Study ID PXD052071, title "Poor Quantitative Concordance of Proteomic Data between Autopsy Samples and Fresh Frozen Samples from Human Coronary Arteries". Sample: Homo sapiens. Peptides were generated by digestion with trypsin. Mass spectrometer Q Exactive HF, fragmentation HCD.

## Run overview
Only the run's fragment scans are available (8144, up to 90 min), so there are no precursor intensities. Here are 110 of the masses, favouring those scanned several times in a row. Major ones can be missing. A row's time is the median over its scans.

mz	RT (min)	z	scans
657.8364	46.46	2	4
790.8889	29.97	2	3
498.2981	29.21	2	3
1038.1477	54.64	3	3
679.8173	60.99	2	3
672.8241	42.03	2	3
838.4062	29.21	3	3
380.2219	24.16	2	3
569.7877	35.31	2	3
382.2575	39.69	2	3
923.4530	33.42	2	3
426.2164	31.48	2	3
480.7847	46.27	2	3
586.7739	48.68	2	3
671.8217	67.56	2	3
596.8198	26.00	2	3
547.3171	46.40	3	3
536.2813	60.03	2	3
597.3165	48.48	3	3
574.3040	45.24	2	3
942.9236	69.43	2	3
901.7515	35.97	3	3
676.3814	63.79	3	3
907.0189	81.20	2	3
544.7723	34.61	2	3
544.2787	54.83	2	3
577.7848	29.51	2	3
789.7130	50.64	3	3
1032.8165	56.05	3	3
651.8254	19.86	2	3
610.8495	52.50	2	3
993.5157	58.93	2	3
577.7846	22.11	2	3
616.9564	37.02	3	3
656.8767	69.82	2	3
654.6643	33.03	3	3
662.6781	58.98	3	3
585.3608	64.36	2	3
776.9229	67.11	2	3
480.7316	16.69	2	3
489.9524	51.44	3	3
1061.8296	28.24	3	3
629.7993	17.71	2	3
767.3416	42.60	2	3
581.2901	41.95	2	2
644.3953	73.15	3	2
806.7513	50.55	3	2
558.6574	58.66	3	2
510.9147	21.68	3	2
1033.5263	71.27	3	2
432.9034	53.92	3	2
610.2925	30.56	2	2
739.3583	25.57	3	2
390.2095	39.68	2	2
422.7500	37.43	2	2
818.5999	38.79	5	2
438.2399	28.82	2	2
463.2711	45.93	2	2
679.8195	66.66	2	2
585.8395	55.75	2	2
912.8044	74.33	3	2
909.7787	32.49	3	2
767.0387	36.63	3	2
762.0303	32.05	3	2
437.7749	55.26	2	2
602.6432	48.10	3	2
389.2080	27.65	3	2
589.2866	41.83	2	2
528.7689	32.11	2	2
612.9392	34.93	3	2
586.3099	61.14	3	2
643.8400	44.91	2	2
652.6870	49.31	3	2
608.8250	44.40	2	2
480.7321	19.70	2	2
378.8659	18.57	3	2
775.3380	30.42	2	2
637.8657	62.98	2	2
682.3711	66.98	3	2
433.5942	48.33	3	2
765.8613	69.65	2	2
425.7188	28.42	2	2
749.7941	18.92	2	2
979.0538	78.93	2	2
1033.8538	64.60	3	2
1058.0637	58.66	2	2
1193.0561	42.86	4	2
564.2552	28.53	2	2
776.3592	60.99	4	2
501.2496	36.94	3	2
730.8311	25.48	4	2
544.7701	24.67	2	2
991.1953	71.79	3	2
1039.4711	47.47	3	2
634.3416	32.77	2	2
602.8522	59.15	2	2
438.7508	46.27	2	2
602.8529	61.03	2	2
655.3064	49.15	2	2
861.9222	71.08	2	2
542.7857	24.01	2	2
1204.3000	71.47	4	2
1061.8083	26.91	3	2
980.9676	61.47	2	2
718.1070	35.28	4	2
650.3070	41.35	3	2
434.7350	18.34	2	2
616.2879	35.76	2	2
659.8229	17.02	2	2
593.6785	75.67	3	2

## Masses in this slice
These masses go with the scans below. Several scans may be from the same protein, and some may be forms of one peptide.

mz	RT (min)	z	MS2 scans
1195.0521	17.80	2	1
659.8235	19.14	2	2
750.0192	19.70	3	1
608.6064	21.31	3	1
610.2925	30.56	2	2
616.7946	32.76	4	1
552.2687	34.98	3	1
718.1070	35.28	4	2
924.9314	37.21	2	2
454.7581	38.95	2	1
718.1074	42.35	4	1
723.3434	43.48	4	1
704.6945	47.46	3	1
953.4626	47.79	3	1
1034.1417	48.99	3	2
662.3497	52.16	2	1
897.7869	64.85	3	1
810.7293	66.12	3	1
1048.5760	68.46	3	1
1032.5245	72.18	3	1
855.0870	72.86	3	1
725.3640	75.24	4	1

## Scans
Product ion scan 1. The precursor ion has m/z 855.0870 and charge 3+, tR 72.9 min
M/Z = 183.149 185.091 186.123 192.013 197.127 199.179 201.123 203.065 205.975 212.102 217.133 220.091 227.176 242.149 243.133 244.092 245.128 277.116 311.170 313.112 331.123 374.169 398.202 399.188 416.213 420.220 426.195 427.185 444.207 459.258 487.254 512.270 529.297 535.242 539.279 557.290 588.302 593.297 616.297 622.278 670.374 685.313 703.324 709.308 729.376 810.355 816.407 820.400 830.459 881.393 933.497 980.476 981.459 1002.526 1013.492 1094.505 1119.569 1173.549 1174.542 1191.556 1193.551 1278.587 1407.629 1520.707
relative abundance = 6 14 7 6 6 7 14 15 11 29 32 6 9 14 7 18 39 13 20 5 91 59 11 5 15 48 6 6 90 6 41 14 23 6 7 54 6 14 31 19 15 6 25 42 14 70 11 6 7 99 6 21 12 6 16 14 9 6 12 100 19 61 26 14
Putative peptide: SDQLILPFELESPNVATSSDSGTR (prob. 99%)
From: Versican core protein (VCAN, P13611)
Matched peaks: 420.220 (y_4), 535.242 (y_5 +D), 622.278 (y_6 +S), 709.308 (y_7 +S), 810.355 (y_8 +T), 881.393 (y_9 +A), 1094.505 (y_11 +NV), 1191.556 (y_12 +P), 1278.587 (y_13 +S), 1407.629 (y_14 +E), 1520.707 (y_15 +L), 203.065 (b_2 +SD), 331.123 (b_3 +Q), 444.207 (b_4 +L), 557.290 (b_5 +I), 670.374 (b_6 +L), 1173.549 (y_12-H2O), 313.112 (b_3-H2O), 426.195 (b_4-H2O), 427.185 (b_4-NH3), 539.279 (b_5-H2O), 416.213 (a_4), 529.297 (a_5), 185.091 (internal SP), 199.179 (internal LI-CO), 212.102 (internal PN), 217.133 (internal PF-CO), 227.176 (internal LI), 242.149 (internal QL), 243.133 (internal EL), 244.092 (internal DQ), 245.128 (internal PF), 277.116 (internal FE), 311.170 (internal PNV), 374.169 (internal PFE), 398.202 (internal SPNV), 487.254 (internal LPFE), 616.297 (internal PFELE), 703.324 (internal PFELES)

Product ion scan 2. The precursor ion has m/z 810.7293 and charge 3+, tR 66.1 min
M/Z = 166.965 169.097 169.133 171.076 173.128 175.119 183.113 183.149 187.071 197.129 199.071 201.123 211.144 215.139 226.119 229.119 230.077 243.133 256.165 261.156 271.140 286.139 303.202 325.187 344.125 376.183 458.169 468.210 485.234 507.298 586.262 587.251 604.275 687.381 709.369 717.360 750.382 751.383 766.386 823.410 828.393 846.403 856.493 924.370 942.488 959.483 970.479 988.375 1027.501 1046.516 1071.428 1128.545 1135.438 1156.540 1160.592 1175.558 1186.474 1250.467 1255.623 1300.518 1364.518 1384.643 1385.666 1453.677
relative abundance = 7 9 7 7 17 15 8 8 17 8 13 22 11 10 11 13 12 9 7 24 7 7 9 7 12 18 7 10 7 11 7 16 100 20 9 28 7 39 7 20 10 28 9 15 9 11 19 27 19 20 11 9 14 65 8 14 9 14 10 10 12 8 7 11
Putative peptide: IREYFGGFGEVESIELPMDNK (prob. 99%)
From: Heterogeneous nuclear ribonucleoprotein D0 (HNRNPD, Q14103)
Matched peaks: 261.156 (y_2 +NK), 376.183 (y_3 +D), 604.275 (y_5 +PM), 717.360 (y_6 +L), 846.403 (y_7 +E), 959.483 (y_8 +I), 1046.516 (y_9 +S), 1175.558 (y_10 +E), 709.369 (b_5), 766.386 (b_6 +G), 823.410 (b_7 +G), 970.479 (b_8 +F), 1027.501 (b_9 +G), 1156.540 (b_10 +E), 1255.623 (b_11 +V), 1384.643 (b_12 +E), 586.262 (y_5-H2O), 587.251 (y_5-NH3), 828.393 (y_7-H2O), 1385.666 (y_12-H2O), 1453.677 (b_13-H2O), 942.488 (a_8), 1128.545 (a_10), 173.128 (internal SI-CO), 183.113 (internal SI-H2O), 183.149 (internal LP-CO), 187.071 (internal GE), 201.123 (internal SI), 211.144 (internal LP), 215.139 (internal IE-CO), 229.119 (internal EV), 230.077 (internal DN), 243.133 (internal IE), 286.139 (internal GEV), 344.125 (internal PMD), 458.169 (internal PMDN)

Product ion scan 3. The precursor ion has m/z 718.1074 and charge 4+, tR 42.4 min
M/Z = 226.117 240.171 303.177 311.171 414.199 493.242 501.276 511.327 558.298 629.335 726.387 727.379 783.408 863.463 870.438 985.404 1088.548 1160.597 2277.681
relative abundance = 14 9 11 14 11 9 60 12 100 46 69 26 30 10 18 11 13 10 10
Putative peptide: GLTGPIGPP[+15.9949]GPAGAP[+15.9949]GDKGESGPSGPAGPTGAR (prob. 30%)
From: Collagen alpha-1(I) chain (COL1A1, P02452), if the peptide is right
Matched peaks: 303.177 (y_3 +GAR), 501.276 (y_5 +PT), 558.298 (y_6 +G), 629.335 (y_7 +A), 726.387 (y_8 +P), 783.408 (y_9 +G), 870.438 (y_10 +S), 863.463 (b_10), 311.171 (b_4-H2O), 226.117 (internal GPA), 414.199 (internal P[+15.9949]GDK), 493.242 (internal PP[+15.9949]GPAG)

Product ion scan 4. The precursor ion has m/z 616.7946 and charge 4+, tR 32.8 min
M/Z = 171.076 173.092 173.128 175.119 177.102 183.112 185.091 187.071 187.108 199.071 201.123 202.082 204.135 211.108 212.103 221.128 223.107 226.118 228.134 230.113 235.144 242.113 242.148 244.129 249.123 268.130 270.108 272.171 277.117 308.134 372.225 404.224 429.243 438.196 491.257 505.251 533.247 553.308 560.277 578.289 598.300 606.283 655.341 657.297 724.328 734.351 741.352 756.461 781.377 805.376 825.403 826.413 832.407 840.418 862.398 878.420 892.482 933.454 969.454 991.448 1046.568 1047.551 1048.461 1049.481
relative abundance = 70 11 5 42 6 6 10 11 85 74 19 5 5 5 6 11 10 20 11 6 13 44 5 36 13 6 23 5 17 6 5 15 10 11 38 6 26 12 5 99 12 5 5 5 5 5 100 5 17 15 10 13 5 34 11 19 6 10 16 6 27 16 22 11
Putative peptide: RKEEEGTTGTASTFEVYSSTQR (prob. 90%)
From: Versican core protein (VCAN, P13611)
Matched peaks: 175.119 (y_1 +R), 404.224 (y_3 +TQ), 491.257 (y_4 +S), 578.289 (y_5 +S), 741.352 (y_6 +Y), 840.418 (y_7 +V), 969.454 (y_8 +E), 560.277 (y_5-H2O), 724.328 (y_6-NH3), 212.103 (internal GTA-H2O), 230.113 (internal GTA)

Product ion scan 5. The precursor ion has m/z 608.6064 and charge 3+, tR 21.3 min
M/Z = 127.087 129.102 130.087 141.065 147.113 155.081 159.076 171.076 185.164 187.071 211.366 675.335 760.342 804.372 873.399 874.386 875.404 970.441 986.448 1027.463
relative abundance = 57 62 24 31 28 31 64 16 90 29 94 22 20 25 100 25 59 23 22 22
Putative peptide: GEP[+15.9949]GSAGPQGPP[+15.9949]GPSGEEGK (prob. 35%)
From: Collagen alpha-2(I) chain (COL1A2, P08123), if the peptide is right
Matched peaks: 147.113 (y_1 +K), 760.342 (y_8), 873.399 (y_9 +P[+15.9949]), 970.441 (y_10 +P), 1027.463 (y_11 +G), 187.071 (b_2 +GE), 129.102 (y_1-H2O), 130.087 (y_1-NH3), 159.076 (a_2)

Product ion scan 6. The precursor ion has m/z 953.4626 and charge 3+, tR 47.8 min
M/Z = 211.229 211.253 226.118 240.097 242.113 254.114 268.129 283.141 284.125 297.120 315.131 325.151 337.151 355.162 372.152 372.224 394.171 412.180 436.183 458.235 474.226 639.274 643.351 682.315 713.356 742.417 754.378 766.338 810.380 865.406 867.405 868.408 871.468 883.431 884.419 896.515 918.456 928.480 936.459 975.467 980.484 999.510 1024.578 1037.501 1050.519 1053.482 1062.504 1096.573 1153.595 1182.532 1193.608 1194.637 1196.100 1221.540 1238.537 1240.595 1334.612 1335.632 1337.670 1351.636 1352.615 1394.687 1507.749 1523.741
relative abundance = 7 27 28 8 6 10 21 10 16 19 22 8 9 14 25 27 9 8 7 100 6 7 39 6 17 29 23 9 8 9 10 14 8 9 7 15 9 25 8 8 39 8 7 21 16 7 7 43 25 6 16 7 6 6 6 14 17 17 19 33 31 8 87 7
Putative peptide: GEQGPP[+15.9949]GPP[+15.9949]GFQGLP[+15.9949]GPSGPAGEVGKPGER (prob. 65%)
From: Collagen alpha-2(I) chain (COL1A2, P08123), if the peptide is right
Matched peaks: 458.235 (y_4), 643.351 (y_6 +GK), 742.417 (y_7 +V), 871.468 (y_8 +E), 928.480 (y_9 +G), 999.510 (y_10 +A), 1096.573 (y_11 +P), 1153.595 (y_12 +G), 1337.670 (y_14 +PS), 1394.687 (y_15 +G), 1507.749 (y_16 +P[+15.9949]), 754.378 (y_16++), 315.131 (b_3 +GEQ), 372.152 (b_4 +G), 639.274 (b_7 +PP[+15.9949]G), 1053.482 (b_11), 1238.537 (b_13 +QG), 1351.636 (b_14 +L), 297.120 (b_3-H2O), 1221.540 (b_13-NH3), 1334.612 (b_14-NH3), 1240.595 (b_27-H2O++), 226.118 (internal GPA), 242.113 (internal GPS), 268.129 (internal GPP[+15.9949]), 283.141 (internal QGP), 284.125 (internal PGE), 325.151 (internal GPP[+15.9949]G), 355.162 (internal P[+15.9949]GPS), 412.180 (internal EQGP)

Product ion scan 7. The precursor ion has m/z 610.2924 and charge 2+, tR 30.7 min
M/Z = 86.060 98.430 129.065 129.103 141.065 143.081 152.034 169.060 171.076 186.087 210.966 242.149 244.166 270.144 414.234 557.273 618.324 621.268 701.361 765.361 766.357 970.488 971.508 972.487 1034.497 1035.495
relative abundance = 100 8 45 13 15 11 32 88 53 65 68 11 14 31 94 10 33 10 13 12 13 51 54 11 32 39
Putative peptide: none found

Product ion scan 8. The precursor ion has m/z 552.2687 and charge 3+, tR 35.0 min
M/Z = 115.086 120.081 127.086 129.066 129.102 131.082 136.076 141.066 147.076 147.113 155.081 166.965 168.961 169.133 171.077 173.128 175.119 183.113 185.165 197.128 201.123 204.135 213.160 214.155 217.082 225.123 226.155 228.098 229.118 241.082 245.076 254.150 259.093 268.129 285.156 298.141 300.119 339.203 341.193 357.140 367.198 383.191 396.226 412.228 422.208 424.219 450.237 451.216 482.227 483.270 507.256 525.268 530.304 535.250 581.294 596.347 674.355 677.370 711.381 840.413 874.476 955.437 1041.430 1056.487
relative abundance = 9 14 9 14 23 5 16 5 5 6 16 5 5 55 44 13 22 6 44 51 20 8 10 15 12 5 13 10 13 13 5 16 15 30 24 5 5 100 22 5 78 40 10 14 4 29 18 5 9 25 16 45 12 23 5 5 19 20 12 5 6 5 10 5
Putative peptide: QLEEVTDEDIAAHGK (prob. 90%)
From: Versican core protein (VCAN, P13611)
Matched peaks: 147.113 (y_1 +K), 204.135 (y_2 +G), 341.193 (y_3 +H), 412.228 (y_4 +A), 483.270 (y_5 +A), 596.347 (y_6 +I), 711.381 (y_7 +D), 840.413 (y_8 +E), 955.437 (y_9 +D), 1056.487 (y_10 +T), 129.102 (y_1-H2O), 225.123 (b_2-NH3), 482.227 (b_4-H2O), 581.294 (b_5-H2O), 1041.430 (b_9-H2O), 214.155 (a_2)

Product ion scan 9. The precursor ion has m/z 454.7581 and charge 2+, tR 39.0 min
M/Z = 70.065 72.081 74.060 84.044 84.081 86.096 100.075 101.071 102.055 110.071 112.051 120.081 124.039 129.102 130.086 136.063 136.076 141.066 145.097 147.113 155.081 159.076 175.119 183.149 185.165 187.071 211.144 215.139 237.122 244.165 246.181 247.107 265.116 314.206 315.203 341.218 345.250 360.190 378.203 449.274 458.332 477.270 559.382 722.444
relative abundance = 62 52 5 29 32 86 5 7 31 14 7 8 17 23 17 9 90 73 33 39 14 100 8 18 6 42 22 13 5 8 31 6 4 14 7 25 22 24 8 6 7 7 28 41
Putative peptide: GEYTLVVK (prob. 99%)
From: Filamin-A (FLNA, P21333)
Matched peaks: 147.113 (y_1 +K), 246.181 (y_2 +V), 345.250 (y_3 +V), 458.332 (y_4 +L), 559.382 (y_5 +T), 722.444 (y_6 +Y), 187.071 (b_2 +GE), 129.102 (y_1-H2O), 130.086 (y_1-NH3), 159.076 (a_2), 215.139 (internal TL), 237.122 (internal YT-CO), 247.107 (internal YT-H2O), 265.116 (internal YT), 314.206 (internal TLV), 360.190 (internal YTL-H2O), 378.203 (internal YTL), 477.270 (internal YTLV), 72.081 (immonium V), 74.060 (immonium T), 84.044 (immonium E-H2O), 84.081 (immonium K-NH3), 86.096 (immonium L/I), 102.055 (immonium E), 136.076 (immonium Y)

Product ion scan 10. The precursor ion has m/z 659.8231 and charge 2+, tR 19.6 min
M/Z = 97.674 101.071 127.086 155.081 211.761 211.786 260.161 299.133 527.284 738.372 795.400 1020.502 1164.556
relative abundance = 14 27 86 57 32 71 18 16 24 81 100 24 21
Putative peptide: GPSGPQGPGGPP[+15.9949]GP[+15.9949]K (prob. 25%)
From: Collagen alpha-1(I) chain (COL1A1, P02452), if the peptide is right
Matched peaks: 260.161 (y_2 +P[+15.9949]K), 527.284 (y_5 +PP[+15.9949]G), 738.372 (y_8 +PGG), 795.400 (y_9 +G), 1020.502 (y_11 +PQ), 1164.556 (y_13 +SG), 155.081 (b_2 +GP), 299.133 (b_4 +SG), 127.086 (a_2), 101.071 (immonium Q)

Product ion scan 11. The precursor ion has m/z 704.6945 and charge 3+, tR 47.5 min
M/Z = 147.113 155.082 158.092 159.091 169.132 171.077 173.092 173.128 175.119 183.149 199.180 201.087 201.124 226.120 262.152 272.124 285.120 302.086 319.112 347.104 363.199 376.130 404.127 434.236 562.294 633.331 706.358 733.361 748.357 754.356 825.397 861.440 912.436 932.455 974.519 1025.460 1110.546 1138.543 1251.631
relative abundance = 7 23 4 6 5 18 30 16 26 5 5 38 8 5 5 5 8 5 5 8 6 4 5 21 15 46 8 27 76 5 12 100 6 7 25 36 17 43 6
Putative peptide: AEAGARPEENLILDAQATSR (prob. 99%)
From: Fibulin-2 (FBLN2, P98095)
Matched peaks: 175.119 (y_1 +R), 262.152 (y_2 +S), 363.199 (y_3 +T), 434.236 (y_4 +A), 562.294 (y_5 +Q), 633.331 (y_6 +A), 748.357 (y_7 +D), 861.440 (y_8 +L), 974.519 (y_9 +I), 201.087 (b_2 +AE), 272.124 (b_3 +A), 1025.460 (b_10), 1138.543 (b_11 +L), 1251.631 (b_12 +I), 158.092 (y_1-NH3), 173.092 (a_2), 1110.546 (a_11)

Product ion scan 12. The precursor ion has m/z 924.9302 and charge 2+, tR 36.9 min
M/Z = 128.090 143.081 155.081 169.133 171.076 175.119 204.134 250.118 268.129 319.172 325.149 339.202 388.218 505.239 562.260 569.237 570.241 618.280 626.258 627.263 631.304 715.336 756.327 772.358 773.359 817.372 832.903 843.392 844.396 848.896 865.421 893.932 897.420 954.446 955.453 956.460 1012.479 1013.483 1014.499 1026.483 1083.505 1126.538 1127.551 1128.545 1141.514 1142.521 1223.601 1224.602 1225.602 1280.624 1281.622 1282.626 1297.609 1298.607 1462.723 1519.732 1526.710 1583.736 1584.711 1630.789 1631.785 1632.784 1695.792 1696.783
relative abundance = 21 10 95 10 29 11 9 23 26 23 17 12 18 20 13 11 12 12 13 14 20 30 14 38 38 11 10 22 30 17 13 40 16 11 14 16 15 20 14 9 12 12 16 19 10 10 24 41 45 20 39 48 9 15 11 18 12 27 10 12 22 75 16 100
Putative peptide: GPP[+15.9949]GPM[+15.9949]GPP[+15.9949]GLAGPP[+15.9949]GESGR (prob. 55%) / GPP[+15.9949]GP[+15.9949]MGPP[+15.9949]GLAGPP[+15.9949]GESGR (prob. 15%)
The site of the modification is ambiguous.
From: Collagen alpha-1(I) chain (COL1A1, P02452), if the peptide is right
Matched peaks under the best match: 175.119 (y_1 +R), 319.172 (y_3 +SG), 505.239 (y_5 +GE), 618.280 (y_6 +P[+15.9949]), 715.336 (y_7 +P), 772.358 (y_8 +G), 843.392 (y_9 +A), 1126.538 (y_12 +P[+15.9949]GL), 1223.601 (y_13 +P), 1280.624 (y_14 +G), 155.081 (b_2 +GP), 268.129 (b_3 +P[+15.9949]), 325.149 (b_4 +G), 569.237 (b_6 +PM[+15.9949]), 626.258 (b_7 +G), 250.118 (b_3-H2O), 562.260 (b_7-CH4SO), 339.202 (internal LAGP)

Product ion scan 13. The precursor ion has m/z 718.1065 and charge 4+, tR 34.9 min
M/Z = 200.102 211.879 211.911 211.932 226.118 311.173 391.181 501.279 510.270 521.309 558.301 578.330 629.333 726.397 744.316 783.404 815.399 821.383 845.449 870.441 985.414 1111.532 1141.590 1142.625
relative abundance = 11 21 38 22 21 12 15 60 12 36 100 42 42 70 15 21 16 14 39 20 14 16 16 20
Putative peptide: GLTGPIGPP[+15.9949]GPAGAP[+15.9949]GDKGESGPSGPAGPTGAR (prob. 30%)
From: Collagen alpha-1(I) chain (COL1A1, P02452), if the peptide is right
Matched peaks: 501.279 (y_5), 558.301 (y_6 +G), 629.333 (y_7 +A), 726.397 (y_8 +P), 783.404 (y_9 +G), 870.441 (y_10 +S), 1111.532 (y_13 +SGP), 815.399 (y_28+++), 311.173 (b_4-H2O), 521.309 (b_6-H2O), 578.330 (b_7-H2O), 845.449 (b_10-H2O), 1141.590 (b_14-H2O), 200.102 (internal AGA), 226.118 (internal GPA)

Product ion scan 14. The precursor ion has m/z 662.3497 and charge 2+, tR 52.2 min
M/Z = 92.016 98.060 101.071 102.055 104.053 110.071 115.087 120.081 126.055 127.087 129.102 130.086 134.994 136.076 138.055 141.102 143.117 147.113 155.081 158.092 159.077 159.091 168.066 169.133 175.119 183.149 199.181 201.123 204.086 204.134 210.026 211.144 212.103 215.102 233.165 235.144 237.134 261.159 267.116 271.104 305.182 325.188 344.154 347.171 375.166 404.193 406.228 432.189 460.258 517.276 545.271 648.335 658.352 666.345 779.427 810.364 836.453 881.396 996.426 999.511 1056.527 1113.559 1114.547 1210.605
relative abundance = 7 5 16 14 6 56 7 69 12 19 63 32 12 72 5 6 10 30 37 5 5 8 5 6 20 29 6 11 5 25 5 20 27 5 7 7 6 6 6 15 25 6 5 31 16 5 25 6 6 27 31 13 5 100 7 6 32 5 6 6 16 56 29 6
Putative peptide: LPGGYGLPYTTGK (prob. 99%)
From: Elastin (ELN, P15502)
Matched peaks: 147.113 (y_1 +K), 204.134 (y_2 +G), 305.182 (y_3 +T), 406.228 (y_4 +T), 666.345 (y_6 +PY), 779.427 (y_7 +L), 836.453 (y_8 +G), 999.511 (y_9 +Y), 1056.527 (y_10 +G), 1113.559 (y_11 +G), 1210.605 (y_12 +P), 211.144 (b_2 +LP), 325.188 (b_4 +GG), 545.271 (b_6 +YG), 658.352 (b_7 +L), 129.102 (y_1-H2O), 130.086 (y_1-NH3), 648.335 (y_6-H2O), 183.149 (a_2), 517.276 (a_6), 127.087 (internal PG-CO), 155.081 (internal PG), 159.077 (internal TG), 212.103 (internal PGG), 375.166 (internal PGGY), 432.189 (internal PGGYG), 136.076 (immonium Y)

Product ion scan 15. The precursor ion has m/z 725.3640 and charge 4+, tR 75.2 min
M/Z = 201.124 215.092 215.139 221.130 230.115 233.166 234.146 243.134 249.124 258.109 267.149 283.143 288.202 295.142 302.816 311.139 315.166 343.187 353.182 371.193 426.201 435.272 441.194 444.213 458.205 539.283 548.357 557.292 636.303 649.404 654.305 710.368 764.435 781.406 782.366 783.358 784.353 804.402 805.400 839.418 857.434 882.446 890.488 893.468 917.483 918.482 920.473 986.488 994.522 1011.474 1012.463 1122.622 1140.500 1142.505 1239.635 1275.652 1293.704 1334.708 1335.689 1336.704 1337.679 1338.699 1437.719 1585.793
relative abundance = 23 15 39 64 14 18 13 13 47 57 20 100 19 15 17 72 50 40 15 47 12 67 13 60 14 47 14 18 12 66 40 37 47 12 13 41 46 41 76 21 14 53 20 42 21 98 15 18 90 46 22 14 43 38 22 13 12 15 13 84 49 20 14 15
Putative peptide: SVQEIQATFFYFTPN[+0.9840]KTEDTIFLR selected as M+2 (prob. 85%)
From: Alpha-1-acid glycoprotein 1 (ORM1, P02763) (or a close relative)
Matched peaks: 288.202 (y_2 +LR), 435.272 (y_3 +F), 548.357 (y_4 +I), 649.404 (y_5 +T), 764.435 (y_6 +D), 893.468 (y_7 +E), 994.522 (y_8 +T), 1122.622 (y_9 +K), 1334.708 (y_11 +PN[+0.9840]), 315.166 (b_3 +SVQ), 444.213 (b_4 +E), 557.292 (b_5 +I), 857.434 (b_8 +QAT), 426.201 (b_4-H2O), 539.283 (b_5-H2O), 839.418 (b_8-H2O), 986.488 (b_9-H2O), 353.182 (internal QEI-H2O), 371.193 (internal QEI), 458.205 (internal FFY)

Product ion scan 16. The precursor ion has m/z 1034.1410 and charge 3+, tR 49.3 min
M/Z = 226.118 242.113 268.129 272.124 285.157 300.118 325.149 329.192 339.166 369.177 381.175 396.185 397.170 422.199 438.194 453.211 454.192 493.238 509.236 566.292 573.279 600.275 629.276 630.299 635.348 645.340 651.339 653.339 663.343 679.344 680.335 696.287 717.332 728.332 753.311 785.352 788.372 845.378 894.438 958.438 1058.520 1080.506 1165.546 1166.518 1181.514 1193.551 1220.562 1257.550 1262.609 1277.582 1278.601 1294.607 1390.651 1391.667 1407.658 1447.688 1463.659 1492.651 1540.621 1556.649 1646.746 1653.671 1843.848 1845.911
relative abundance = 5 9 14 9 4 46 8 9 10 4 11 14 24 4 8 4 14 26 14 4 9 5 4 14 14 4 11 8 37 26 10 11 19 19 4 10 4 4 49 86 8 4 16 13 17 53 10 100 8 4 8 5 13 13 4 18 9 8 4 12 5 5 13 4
Putative peptide: GLP[+15.9949]GPPGAP[+15.9949]GPQGFQGPP[+15.9949]GEP[+15.9949]GEP[+15.9949]GASGPM[+15.9949]GPR (prob. 20%) / GLPGPP[+15.9949]GAP[+15.9949]GPQGFQGPP[+15.9949]GEP[+15.9949]GEP[+15.9949]GASGPM[+15.9949]GPR (prob. 20%)
The site of the modification is ambiguous.
From: Collagen alpha-1(I) chain (COL1A1, P02452), if the peptide is right
Matched peaks under the best match: 329.192 (y_3 +GPR), 573.279 (y_5 +PM[+15.9949]), 630.299 (y_6 +G), 717.332 (y_7 +S), 788.372 (y_8 +A), 958.438 (y_10 +P[+15.9949]G), 1257.550 (y_13 +P[+15.9949]GE), 629.276 (y_13++), 1556.649 (y_16 +P[+15.9949]GE), 663.343 (b_8), 1058.520 (b_12), 1262.609 (b_14 +GF), 1447.688 (b_16 +QG), 1843.848 (b_20), 894.438 (y_10-CH4SO), 1080.506 (y_12-CH4SO), 1193.551 (y_13-CH4SO), 1492.651 (y_16-CH4SO), 635.348 (a_8), 226.118 (internal PGA), 242.113 (internal GAP[+15.9949]), 268.129 (internal P[+15.9949]GP), 300.118 (internal P[+15.9949]GE), 325.149 (internal GPP[+15.9949]G), 339.166 (internal PGAP[+15.9949]), 396.185 (internal P[+15.9949]GPQ), 397.170 (internal PP[+15.9949]GE), 422.199 (internal P[+15.9949]GPPG), 493.238 (internal P[+15.9949]GPPGA), 600.275 (internal P[+15.9949]GPQGF)

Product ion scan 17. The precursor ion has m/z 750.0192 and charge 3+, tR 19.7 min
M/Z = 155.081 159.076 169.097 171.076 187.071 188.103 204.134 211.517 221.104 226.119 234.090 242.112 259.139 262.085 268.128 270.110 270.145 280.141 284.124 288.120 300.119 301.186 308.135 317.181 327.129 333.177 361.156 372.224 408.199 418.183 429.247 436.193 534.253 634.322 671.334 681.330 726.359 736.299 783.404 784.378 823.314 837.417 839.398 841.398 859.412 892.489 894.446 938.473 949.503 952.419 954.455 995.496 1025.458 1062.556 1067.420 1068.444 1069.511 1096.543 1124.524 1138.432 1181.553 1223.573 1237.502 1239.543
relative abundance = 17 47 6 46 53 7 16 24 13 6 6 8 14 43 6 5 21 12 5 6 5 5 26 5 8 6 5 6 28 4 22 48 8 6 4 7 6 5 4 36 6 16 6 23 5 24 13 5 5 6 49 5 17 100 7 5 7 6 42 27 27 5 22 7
Putative peptide: GETGPAGRP[+15.9949]GEVGP[+15.9949]P[+15.9949]GP[+15.9949]P[+15.9949]GPAGEK (prob. 65%) / GETGPAGRP[+15.9949]GEVGP[+15.9949]P[+15.9949]GP[+15.9949]PGP[+15.9949]AGEK (prob. 5%)
The site of the modification is ambiguous.
From: Collagen alpha-1(I) chain (COL1A1, P02452), if the peptide is right
Matched peaks under the best match: 333.177 (y_3 +GEK), 671.334 (y_7), 784.378 (y_8 +P[+15.9949]), 841.398 (y_9 +G), 954.455 (y_10 +P[+15.9949]), 534.253 (y_11++ +P[+15.9949]), 1223.573 (y_13 +VG), 187.071 (b_2 +GE), 288.120 (b_3 +T), 726.359 (b_8), 839.398 (b_9 +P[+15.9949]), 1025.458 (b_11 +GE), 1124.524 (b_12 +V), 1181.553 (b_13 +G), 859.412 (y_18-H2O++), 270.110 (b_3-H2O), 327.129 (b_4-H2O), 159.076 (a_2), 1096.543 (a_12), 226.119 (internal GPA), 268.128 (internal P[+15.9949]GP), 270.145 (internal VGP[+15.9949]), 284.124 (internal GP[+15.9949]P[+15.9949]), 300.119 (internal P[+15.9949]GE)

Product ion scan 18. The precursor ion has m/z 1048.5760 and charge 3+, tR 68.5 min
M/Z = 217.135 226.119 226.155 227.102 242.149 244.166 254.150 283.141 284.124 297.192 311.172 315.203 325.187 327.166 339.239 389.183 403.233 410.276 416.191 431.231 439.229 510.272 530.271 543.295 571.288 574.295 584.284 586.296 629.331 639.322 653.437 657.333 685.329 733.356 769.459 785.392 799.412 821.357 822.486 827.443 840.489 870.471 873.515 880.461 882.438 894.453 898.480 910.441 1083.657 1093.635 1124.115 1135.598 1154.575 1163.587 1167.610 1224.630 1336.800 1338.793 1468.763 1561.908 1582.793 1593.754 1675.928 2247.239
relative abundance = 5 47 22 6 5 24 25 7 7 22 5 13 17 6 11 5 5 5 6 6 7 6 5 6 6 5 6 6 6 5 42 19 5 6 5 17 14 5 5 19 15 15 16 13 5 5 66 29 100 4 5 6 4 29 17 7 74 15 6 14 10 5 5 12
Putative peptide: APGVGGAFAGIP[+15.9949]GVGPFGGPQPGVPLGYPIKAPK (prob. 70%)
From: Elastin (ELN, P15502), if the peptide is right
Matched peaks: 244.166 (y_2 +PK), 315.203 (y_3 +A), 653.437 (y_6 +PIK), 873.515 (y_8 +GY), 1083.657 (y_10 +PL), 1336.800 (y_13 +PGV), 1561.908 (y_15 +PQ), 1675.928 (y_17 +GG), 226.119 (b_3 +APG), 325.187 (b_4 +V), 439.229 (b_6 +GG), 510.272 (b_7 +A), 657.333 (b_8 +F), 785.392 (b_10 +AG), 898.480 (b_11 +I), 1167.610 (b_14 +P[+15.9949]GV), 1224.630 (b_15 +G), 1468.763 (b_17 +PF), 1582.793 (b_19 +GG), 226.155 (y_2-H2O), 297.192 (y_3-H2O), 639.322 (b_8-H2O), 880.461 (b_11-H2O), 242.149 (internal AGI), 254.150 (internal PGV), 283.141 (internal GPQ), 311.172 (internal PGVG), 327.166 (internal P[+15.9949]GVG), 339.239 (internal PIK), 410.276 (internal PIKA), 431.231 (internal PLGY), 571.288 (internal P[+15.9949]GVGPF), 584.284 (internal PFGGPQ)

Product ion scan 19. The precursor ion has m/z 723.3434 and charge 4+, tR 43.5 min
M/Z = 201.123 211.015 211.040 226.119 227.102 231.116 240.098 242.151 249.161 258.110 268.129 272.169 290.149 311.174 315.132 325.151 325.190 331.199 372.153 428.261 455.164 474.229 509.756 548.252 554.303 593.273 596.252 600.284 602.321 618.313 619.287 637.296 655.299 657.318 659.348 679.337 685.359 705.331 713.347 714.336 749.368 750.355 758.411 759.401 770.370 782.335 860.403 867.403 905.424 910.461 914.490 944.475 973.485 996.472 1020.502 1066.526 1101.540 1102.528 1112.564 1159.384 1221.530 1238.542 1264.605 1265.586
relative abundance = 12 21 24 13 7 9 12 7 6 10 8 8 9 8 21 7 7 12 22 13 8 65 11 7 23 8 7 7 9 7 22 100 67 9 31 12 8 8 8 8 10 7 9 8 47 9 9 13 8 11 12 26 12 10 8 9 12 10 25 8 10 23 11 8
Putative peptide: GEQGPP[+15.9949]GPP[+15.9949]GFQGLP[+15.9949]GP[+15.9949]SGPAGEVGKP[+15.9949]GER (prob. 30%)
From: Collagen alpha-2(I) chain (COL1A2, P08123), if the peptide is right
Matched peaks: 474.229 (y_4), 602.321 (y_5 +K), 659.348 (y_6 +G), 758.411 (y_7 +V), 944.475 (y_9 +GE), 1112.564 (y_11 +PA), 770.370 (y_16++), 315.132 (b_3 +GEQ), 372.153 (b_4 +G), 1238.542 (b_13), 1265.586 (b_27++), 705.331 (y_15-NH3++), 1221.530 (b_13-NH3), 226.119 (internal GPA), 268.129 (internal GPP[+15.9949]), 325.151 (internal GPP[+15.9949]G)

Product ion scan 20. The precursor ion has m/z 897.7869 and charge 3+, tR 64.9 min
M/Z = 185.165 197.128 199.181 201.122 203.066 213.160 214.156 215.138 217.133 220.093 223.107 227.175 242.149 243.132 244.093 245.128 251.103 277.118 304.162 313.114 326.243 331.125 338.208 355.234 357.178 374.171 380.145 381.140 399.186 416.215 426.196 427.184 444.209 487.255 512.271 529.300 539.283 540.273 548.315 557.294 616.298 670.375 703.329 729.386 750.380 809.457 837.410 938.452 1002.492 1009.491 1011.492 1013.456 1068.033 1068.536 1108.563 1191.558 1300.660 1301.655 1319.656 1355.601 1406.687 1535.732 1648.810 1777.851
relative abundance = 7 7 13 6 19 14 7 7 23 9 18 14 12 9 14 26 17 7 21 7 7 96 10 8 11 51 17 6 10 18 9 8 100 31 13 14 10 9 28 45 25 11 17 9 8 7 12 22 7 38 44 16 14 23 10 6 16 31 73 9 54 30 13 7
Compared with scan 1, the neutral mass is about 128.10 Da heavier. Recurring here: scan 1's b_2, b_3, b_4, b_5 and b_6. Shifted by that mass: that scan's y_4 to 548.315 (y_5 here), y_6 to 750.380 (y_7 here), y_7 to 837.410 (y_8 here), y_8 to 938.452 (y_9 here), y_9 to 1009.491 (y_10 here).
Putative peptide: SDQLILPFELESPNVATSSDSGTRK (prob. 99%)
From: Versican core protein (VCAN, P13611)
Matched peaks: 548.315 (y_5), 750.380 (y_7 +SD), 837.410 (y_8 +S), 938.452 (y_9 +T), 1009.491 (y_10 +A), 1108.563 (y_11 +V), 1319.656 (y_13 +PN), 1406.687 (y_14 +S), 1535.732 (y_15 +E), 1648.810 (y_16 +L), 1777.851 (y_17 +E), 1011.492 (y_19++ +PF), 1068.033 (y_20++ +L), 203.066 (b_2 +SD), 331.125 (b_3 +Q), 444.209 (b_4 +L), 557.294 (b_5 +I), 670.375 (b_6 +L), 1301.655 (y_13-H2O), 1002.492 (y_19-H2O++), 313.114 (b_3-H2O), 426.196 (b_4-H2O), 427.184 (b_4-NH3), 539.283 (b_5-H2O), 416.215 (a_4), 529.300 (a_5), 199.181 (internal LI-CO), 214.156 (internal QL-CO), 215.138 (internal EL-CO), 217.133 (internal PF-CO), 227.175 (internal LI), 242.149 (internal QL), 243.132 (internal EL), 244.093 (internal DQ), 245.128 (internal PF), 277.118 (internal FE), 355.234 (internal QLI), 357.178 (internal DQL), 374.171 (internal PFE), 487.255 (internal LPFE), 616.298 (internal PFELE), 703.329 (internal PFELES), 1068.536 (y_20++ isotope)

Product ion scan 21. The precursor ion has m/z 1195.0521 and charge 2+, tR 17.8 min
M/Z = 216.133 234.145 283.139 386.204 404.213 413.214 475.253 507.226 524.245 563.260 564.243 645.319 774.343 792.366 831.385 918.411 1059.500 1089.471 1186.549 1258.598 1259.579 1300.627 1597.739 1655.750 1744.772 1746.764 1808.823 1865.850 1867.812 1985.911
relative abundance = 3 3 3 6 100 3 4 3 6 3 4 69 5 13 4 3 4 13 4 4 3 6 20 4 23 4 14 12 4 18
Putative peptide: GPSGPQGPGGPP[+15.9949]GP[+15.9949]KGNSGEP[+15.9949]GAP[+15.9949]GSK (prob. 25%) / GPSGPQGPGGP[+15.9949]P[+15.9949]GPKGNSGEP[+15.9949]GAP[+15.9949]GSK (prob. 10%)
The site of the modification is ambiguous.
From: Collagen alpha-1(I) chain (COL1A1, P02452), if the peptide is right
Matched peaks under the best match: 234.145 (y_2 +SK), 404.213 (y_4 +P[+15.9949]G), 475.253 (y_5 +A), 645.319 (y_7 +P[+15.9949]G), 831.385 (y_9 +GE), 918.411 (y_10 +S), 1089.471 (y_12 +GN), 1597.739 (y_17), 1808.823 (y_20 +PGG), 1865.850 (y_21 +G), 524.245 (b_6), 792.366 (b_10), 1059.500 (b_13 +PP[+15.9949]G), 1300.627 (b_15 +P[+15.9949]K), 1744.772 (b_20), 1985.911 (b_23 +P[+15.9949]GA), 216.133 (y_2-H2O), 386.204 (y_4-H2O), 507.226 (b_6-NH3), 563.260 (b_7-H2O), 564.243 (b_7-NH3), 774.343 (b_10-H2O), 1186.549 (parent-NH3++), 283.139 (internal GPQ), 413.214 (internal P[+15.9949]KGN)

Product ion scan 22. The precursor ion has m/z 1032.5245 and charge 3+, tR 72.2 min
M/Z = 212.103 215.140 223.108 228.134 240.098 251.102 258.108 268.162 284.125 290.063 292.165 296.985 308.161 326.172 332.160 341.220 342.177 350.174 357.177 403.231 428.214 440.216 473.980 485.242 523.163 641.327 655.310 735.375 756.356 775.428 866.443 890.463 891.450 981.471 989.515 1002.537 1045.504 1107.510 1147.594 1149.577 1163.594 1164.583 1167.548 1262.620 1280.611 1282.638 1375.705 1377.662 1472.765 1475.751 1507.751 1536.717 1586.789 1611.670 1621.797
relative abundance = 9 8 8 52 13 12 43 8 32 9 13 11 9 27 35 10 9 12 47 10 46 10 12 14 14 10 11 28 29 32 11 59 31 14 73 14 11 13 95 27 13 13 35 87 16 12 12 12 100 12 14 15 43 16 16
Putative peptide: YSVYKDPAGWLNINPIN[+0.9840]GTVDTTAVLDR selected as M+2 (prob. 90%)
From: Cadherin-13 (CDH13, P55290)
Matched peaks: 403.231 (y_3 +LDR), 775.428 (y_7), 890.463 (y_8 +D), 989.515 (y_9 +V), 1147.594 (y_11 +GT), 1262.620 (y_12 +N[+0.9840]), 1375.705 (y_13 +I), 1472.765 (y_14 +P), 1586.789 (y_15 +N), 251.102 (b_2 +YS), 350.174 (b_3 +V), 641.327 (b_5 +YK), 756.356 (b_6 +D), 981.471 (b_9 +PAG), 1167.548 (b_10 +W), 1280.611 (b_11 +L), 1507.751 (b_13 +NI), 1621.797 (b_14 +N), 1282.638 (y_24-NH3++), 332.160 (b_3-H2O), 1377.662 (b_12-NH3), 223.108 (a_2), 212.103 (internal NP), 228.134 (internal LN), 284.125 (internal DPA), 292.165 (internal YK), 326.172 (internal PIN[+0.9840]), 341.220 (internal LNI), 342.177 (internal NIN), 440.216 (internal NPIN[+0.9840])

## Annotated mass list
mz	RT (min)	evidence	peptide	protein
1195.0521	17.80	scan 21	GPSGPQGPGGPP[+15.9949]GP[+15.9949]KGNSGEP[+15.9949]GAP[+15.9949]GSK (only a guess)	COL1A1, if the peptide is right
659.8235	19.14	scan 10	GPSGPQGPGGPP[+15.9949]GP[+15.9949]K (only a guess)	COL1A1, if the peptide is right
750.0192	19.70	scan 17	GETGPAGRP[+15.9949]GEVGP[+15.9949]P[+15.9949]GP[+15.9949]P[+15.9949]GPAGEK (uncertain)	COL1A1, if the peptide is right
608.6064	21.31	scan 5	GEP[+15.9949]GSAGPQGPP[+15.9949]GPSGEEGK (only a guess)	COL1A2, if the peptide is right
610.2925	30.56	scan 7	unknown	-
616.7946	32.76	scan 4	RKEEEGTTGTASTFEVYSSTQR	VCAN
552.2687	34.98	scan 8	QLEEVTDEDIAAHGK	VCAN
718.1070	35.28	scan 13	GLTGPIGPP[+15.9949]GPAGAP[+15.9949]GDKGESGPSGPAGPTGAR (only a guess)	COL1A1, if the peptide is right
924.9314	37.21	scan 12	GPP[+15.9949]GPM[+15.9949]GPP[+15.9949]GLAGPP[+15.9949]GESGR (uncertain)	COL1A1, if the peptide is right
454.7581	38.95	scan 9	GEYTLVVK	FLNA
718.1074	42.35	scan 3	GLTGPIGPP[+15.9949]GPAGAP[+15.9949]GDKGESGPSGPAGPTGAR (only a guess)	COL1A1, if the peptide is right
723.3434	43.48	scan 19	GEQGPP[+15.9949]GPP[+15.9949]GFQGLP[+15.9949]GP[+15.9949]SGPAGEVGKP[+15.9949]GER (only a guess)	COL1A2, if the peptide is right
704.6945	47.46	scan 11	AEAGARPEENLILDAQATSR	FBLN2
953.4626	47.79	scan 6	GEQGPP[+15.9949]GPP[+15.9949]GFQGLP[+15.9949]GPSGPAGEVGKPGER (uncertain)	COL1A2, if the peptide is right
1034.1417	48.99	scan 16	GLP[+15.9949]GPPGAP[+15.9949]GPQGFQGPP[+15.9949]GEP[+15.9949]GEP[+15.9949]GASGPM[+15.9949]GPR (only a guess)	COL1A1, if the peptide is right
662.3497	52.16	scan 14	LPGGYGLPYTTGK	ELN
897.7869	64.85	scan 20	SDQLILPFELESPNVATSSDSGTRK	VCAN
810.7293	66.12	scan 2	IREYFGGFGEVESIELPMDNK	HNRNPD
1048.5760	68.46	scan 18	APGVGGAFAGIP[+15.9949]GVGPFGGPQPGVPLGYPIKAPK (uncertain)	ELN, if the peptide is right
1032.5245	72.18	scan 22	YSVYKDPAGWLNINPIN[+0.9840]GTVDTTAVLDR selected as M+2	CDH13
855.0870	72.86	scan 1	SDQLILPFELESPNVATSSDSGTR	VCAN
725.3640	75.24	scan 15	SVQEIQATFFYFTPN[+0.9840]KTEDTIFLR selected as M+2	ORM1 (or a close relative)

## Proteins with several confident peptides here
- Scans 1, 4, 8 and 20: 4 peptides of Versican core protein (VCAN, P13611). These scans cover residues 864-878 and 1725-1771 of its 3396 residues.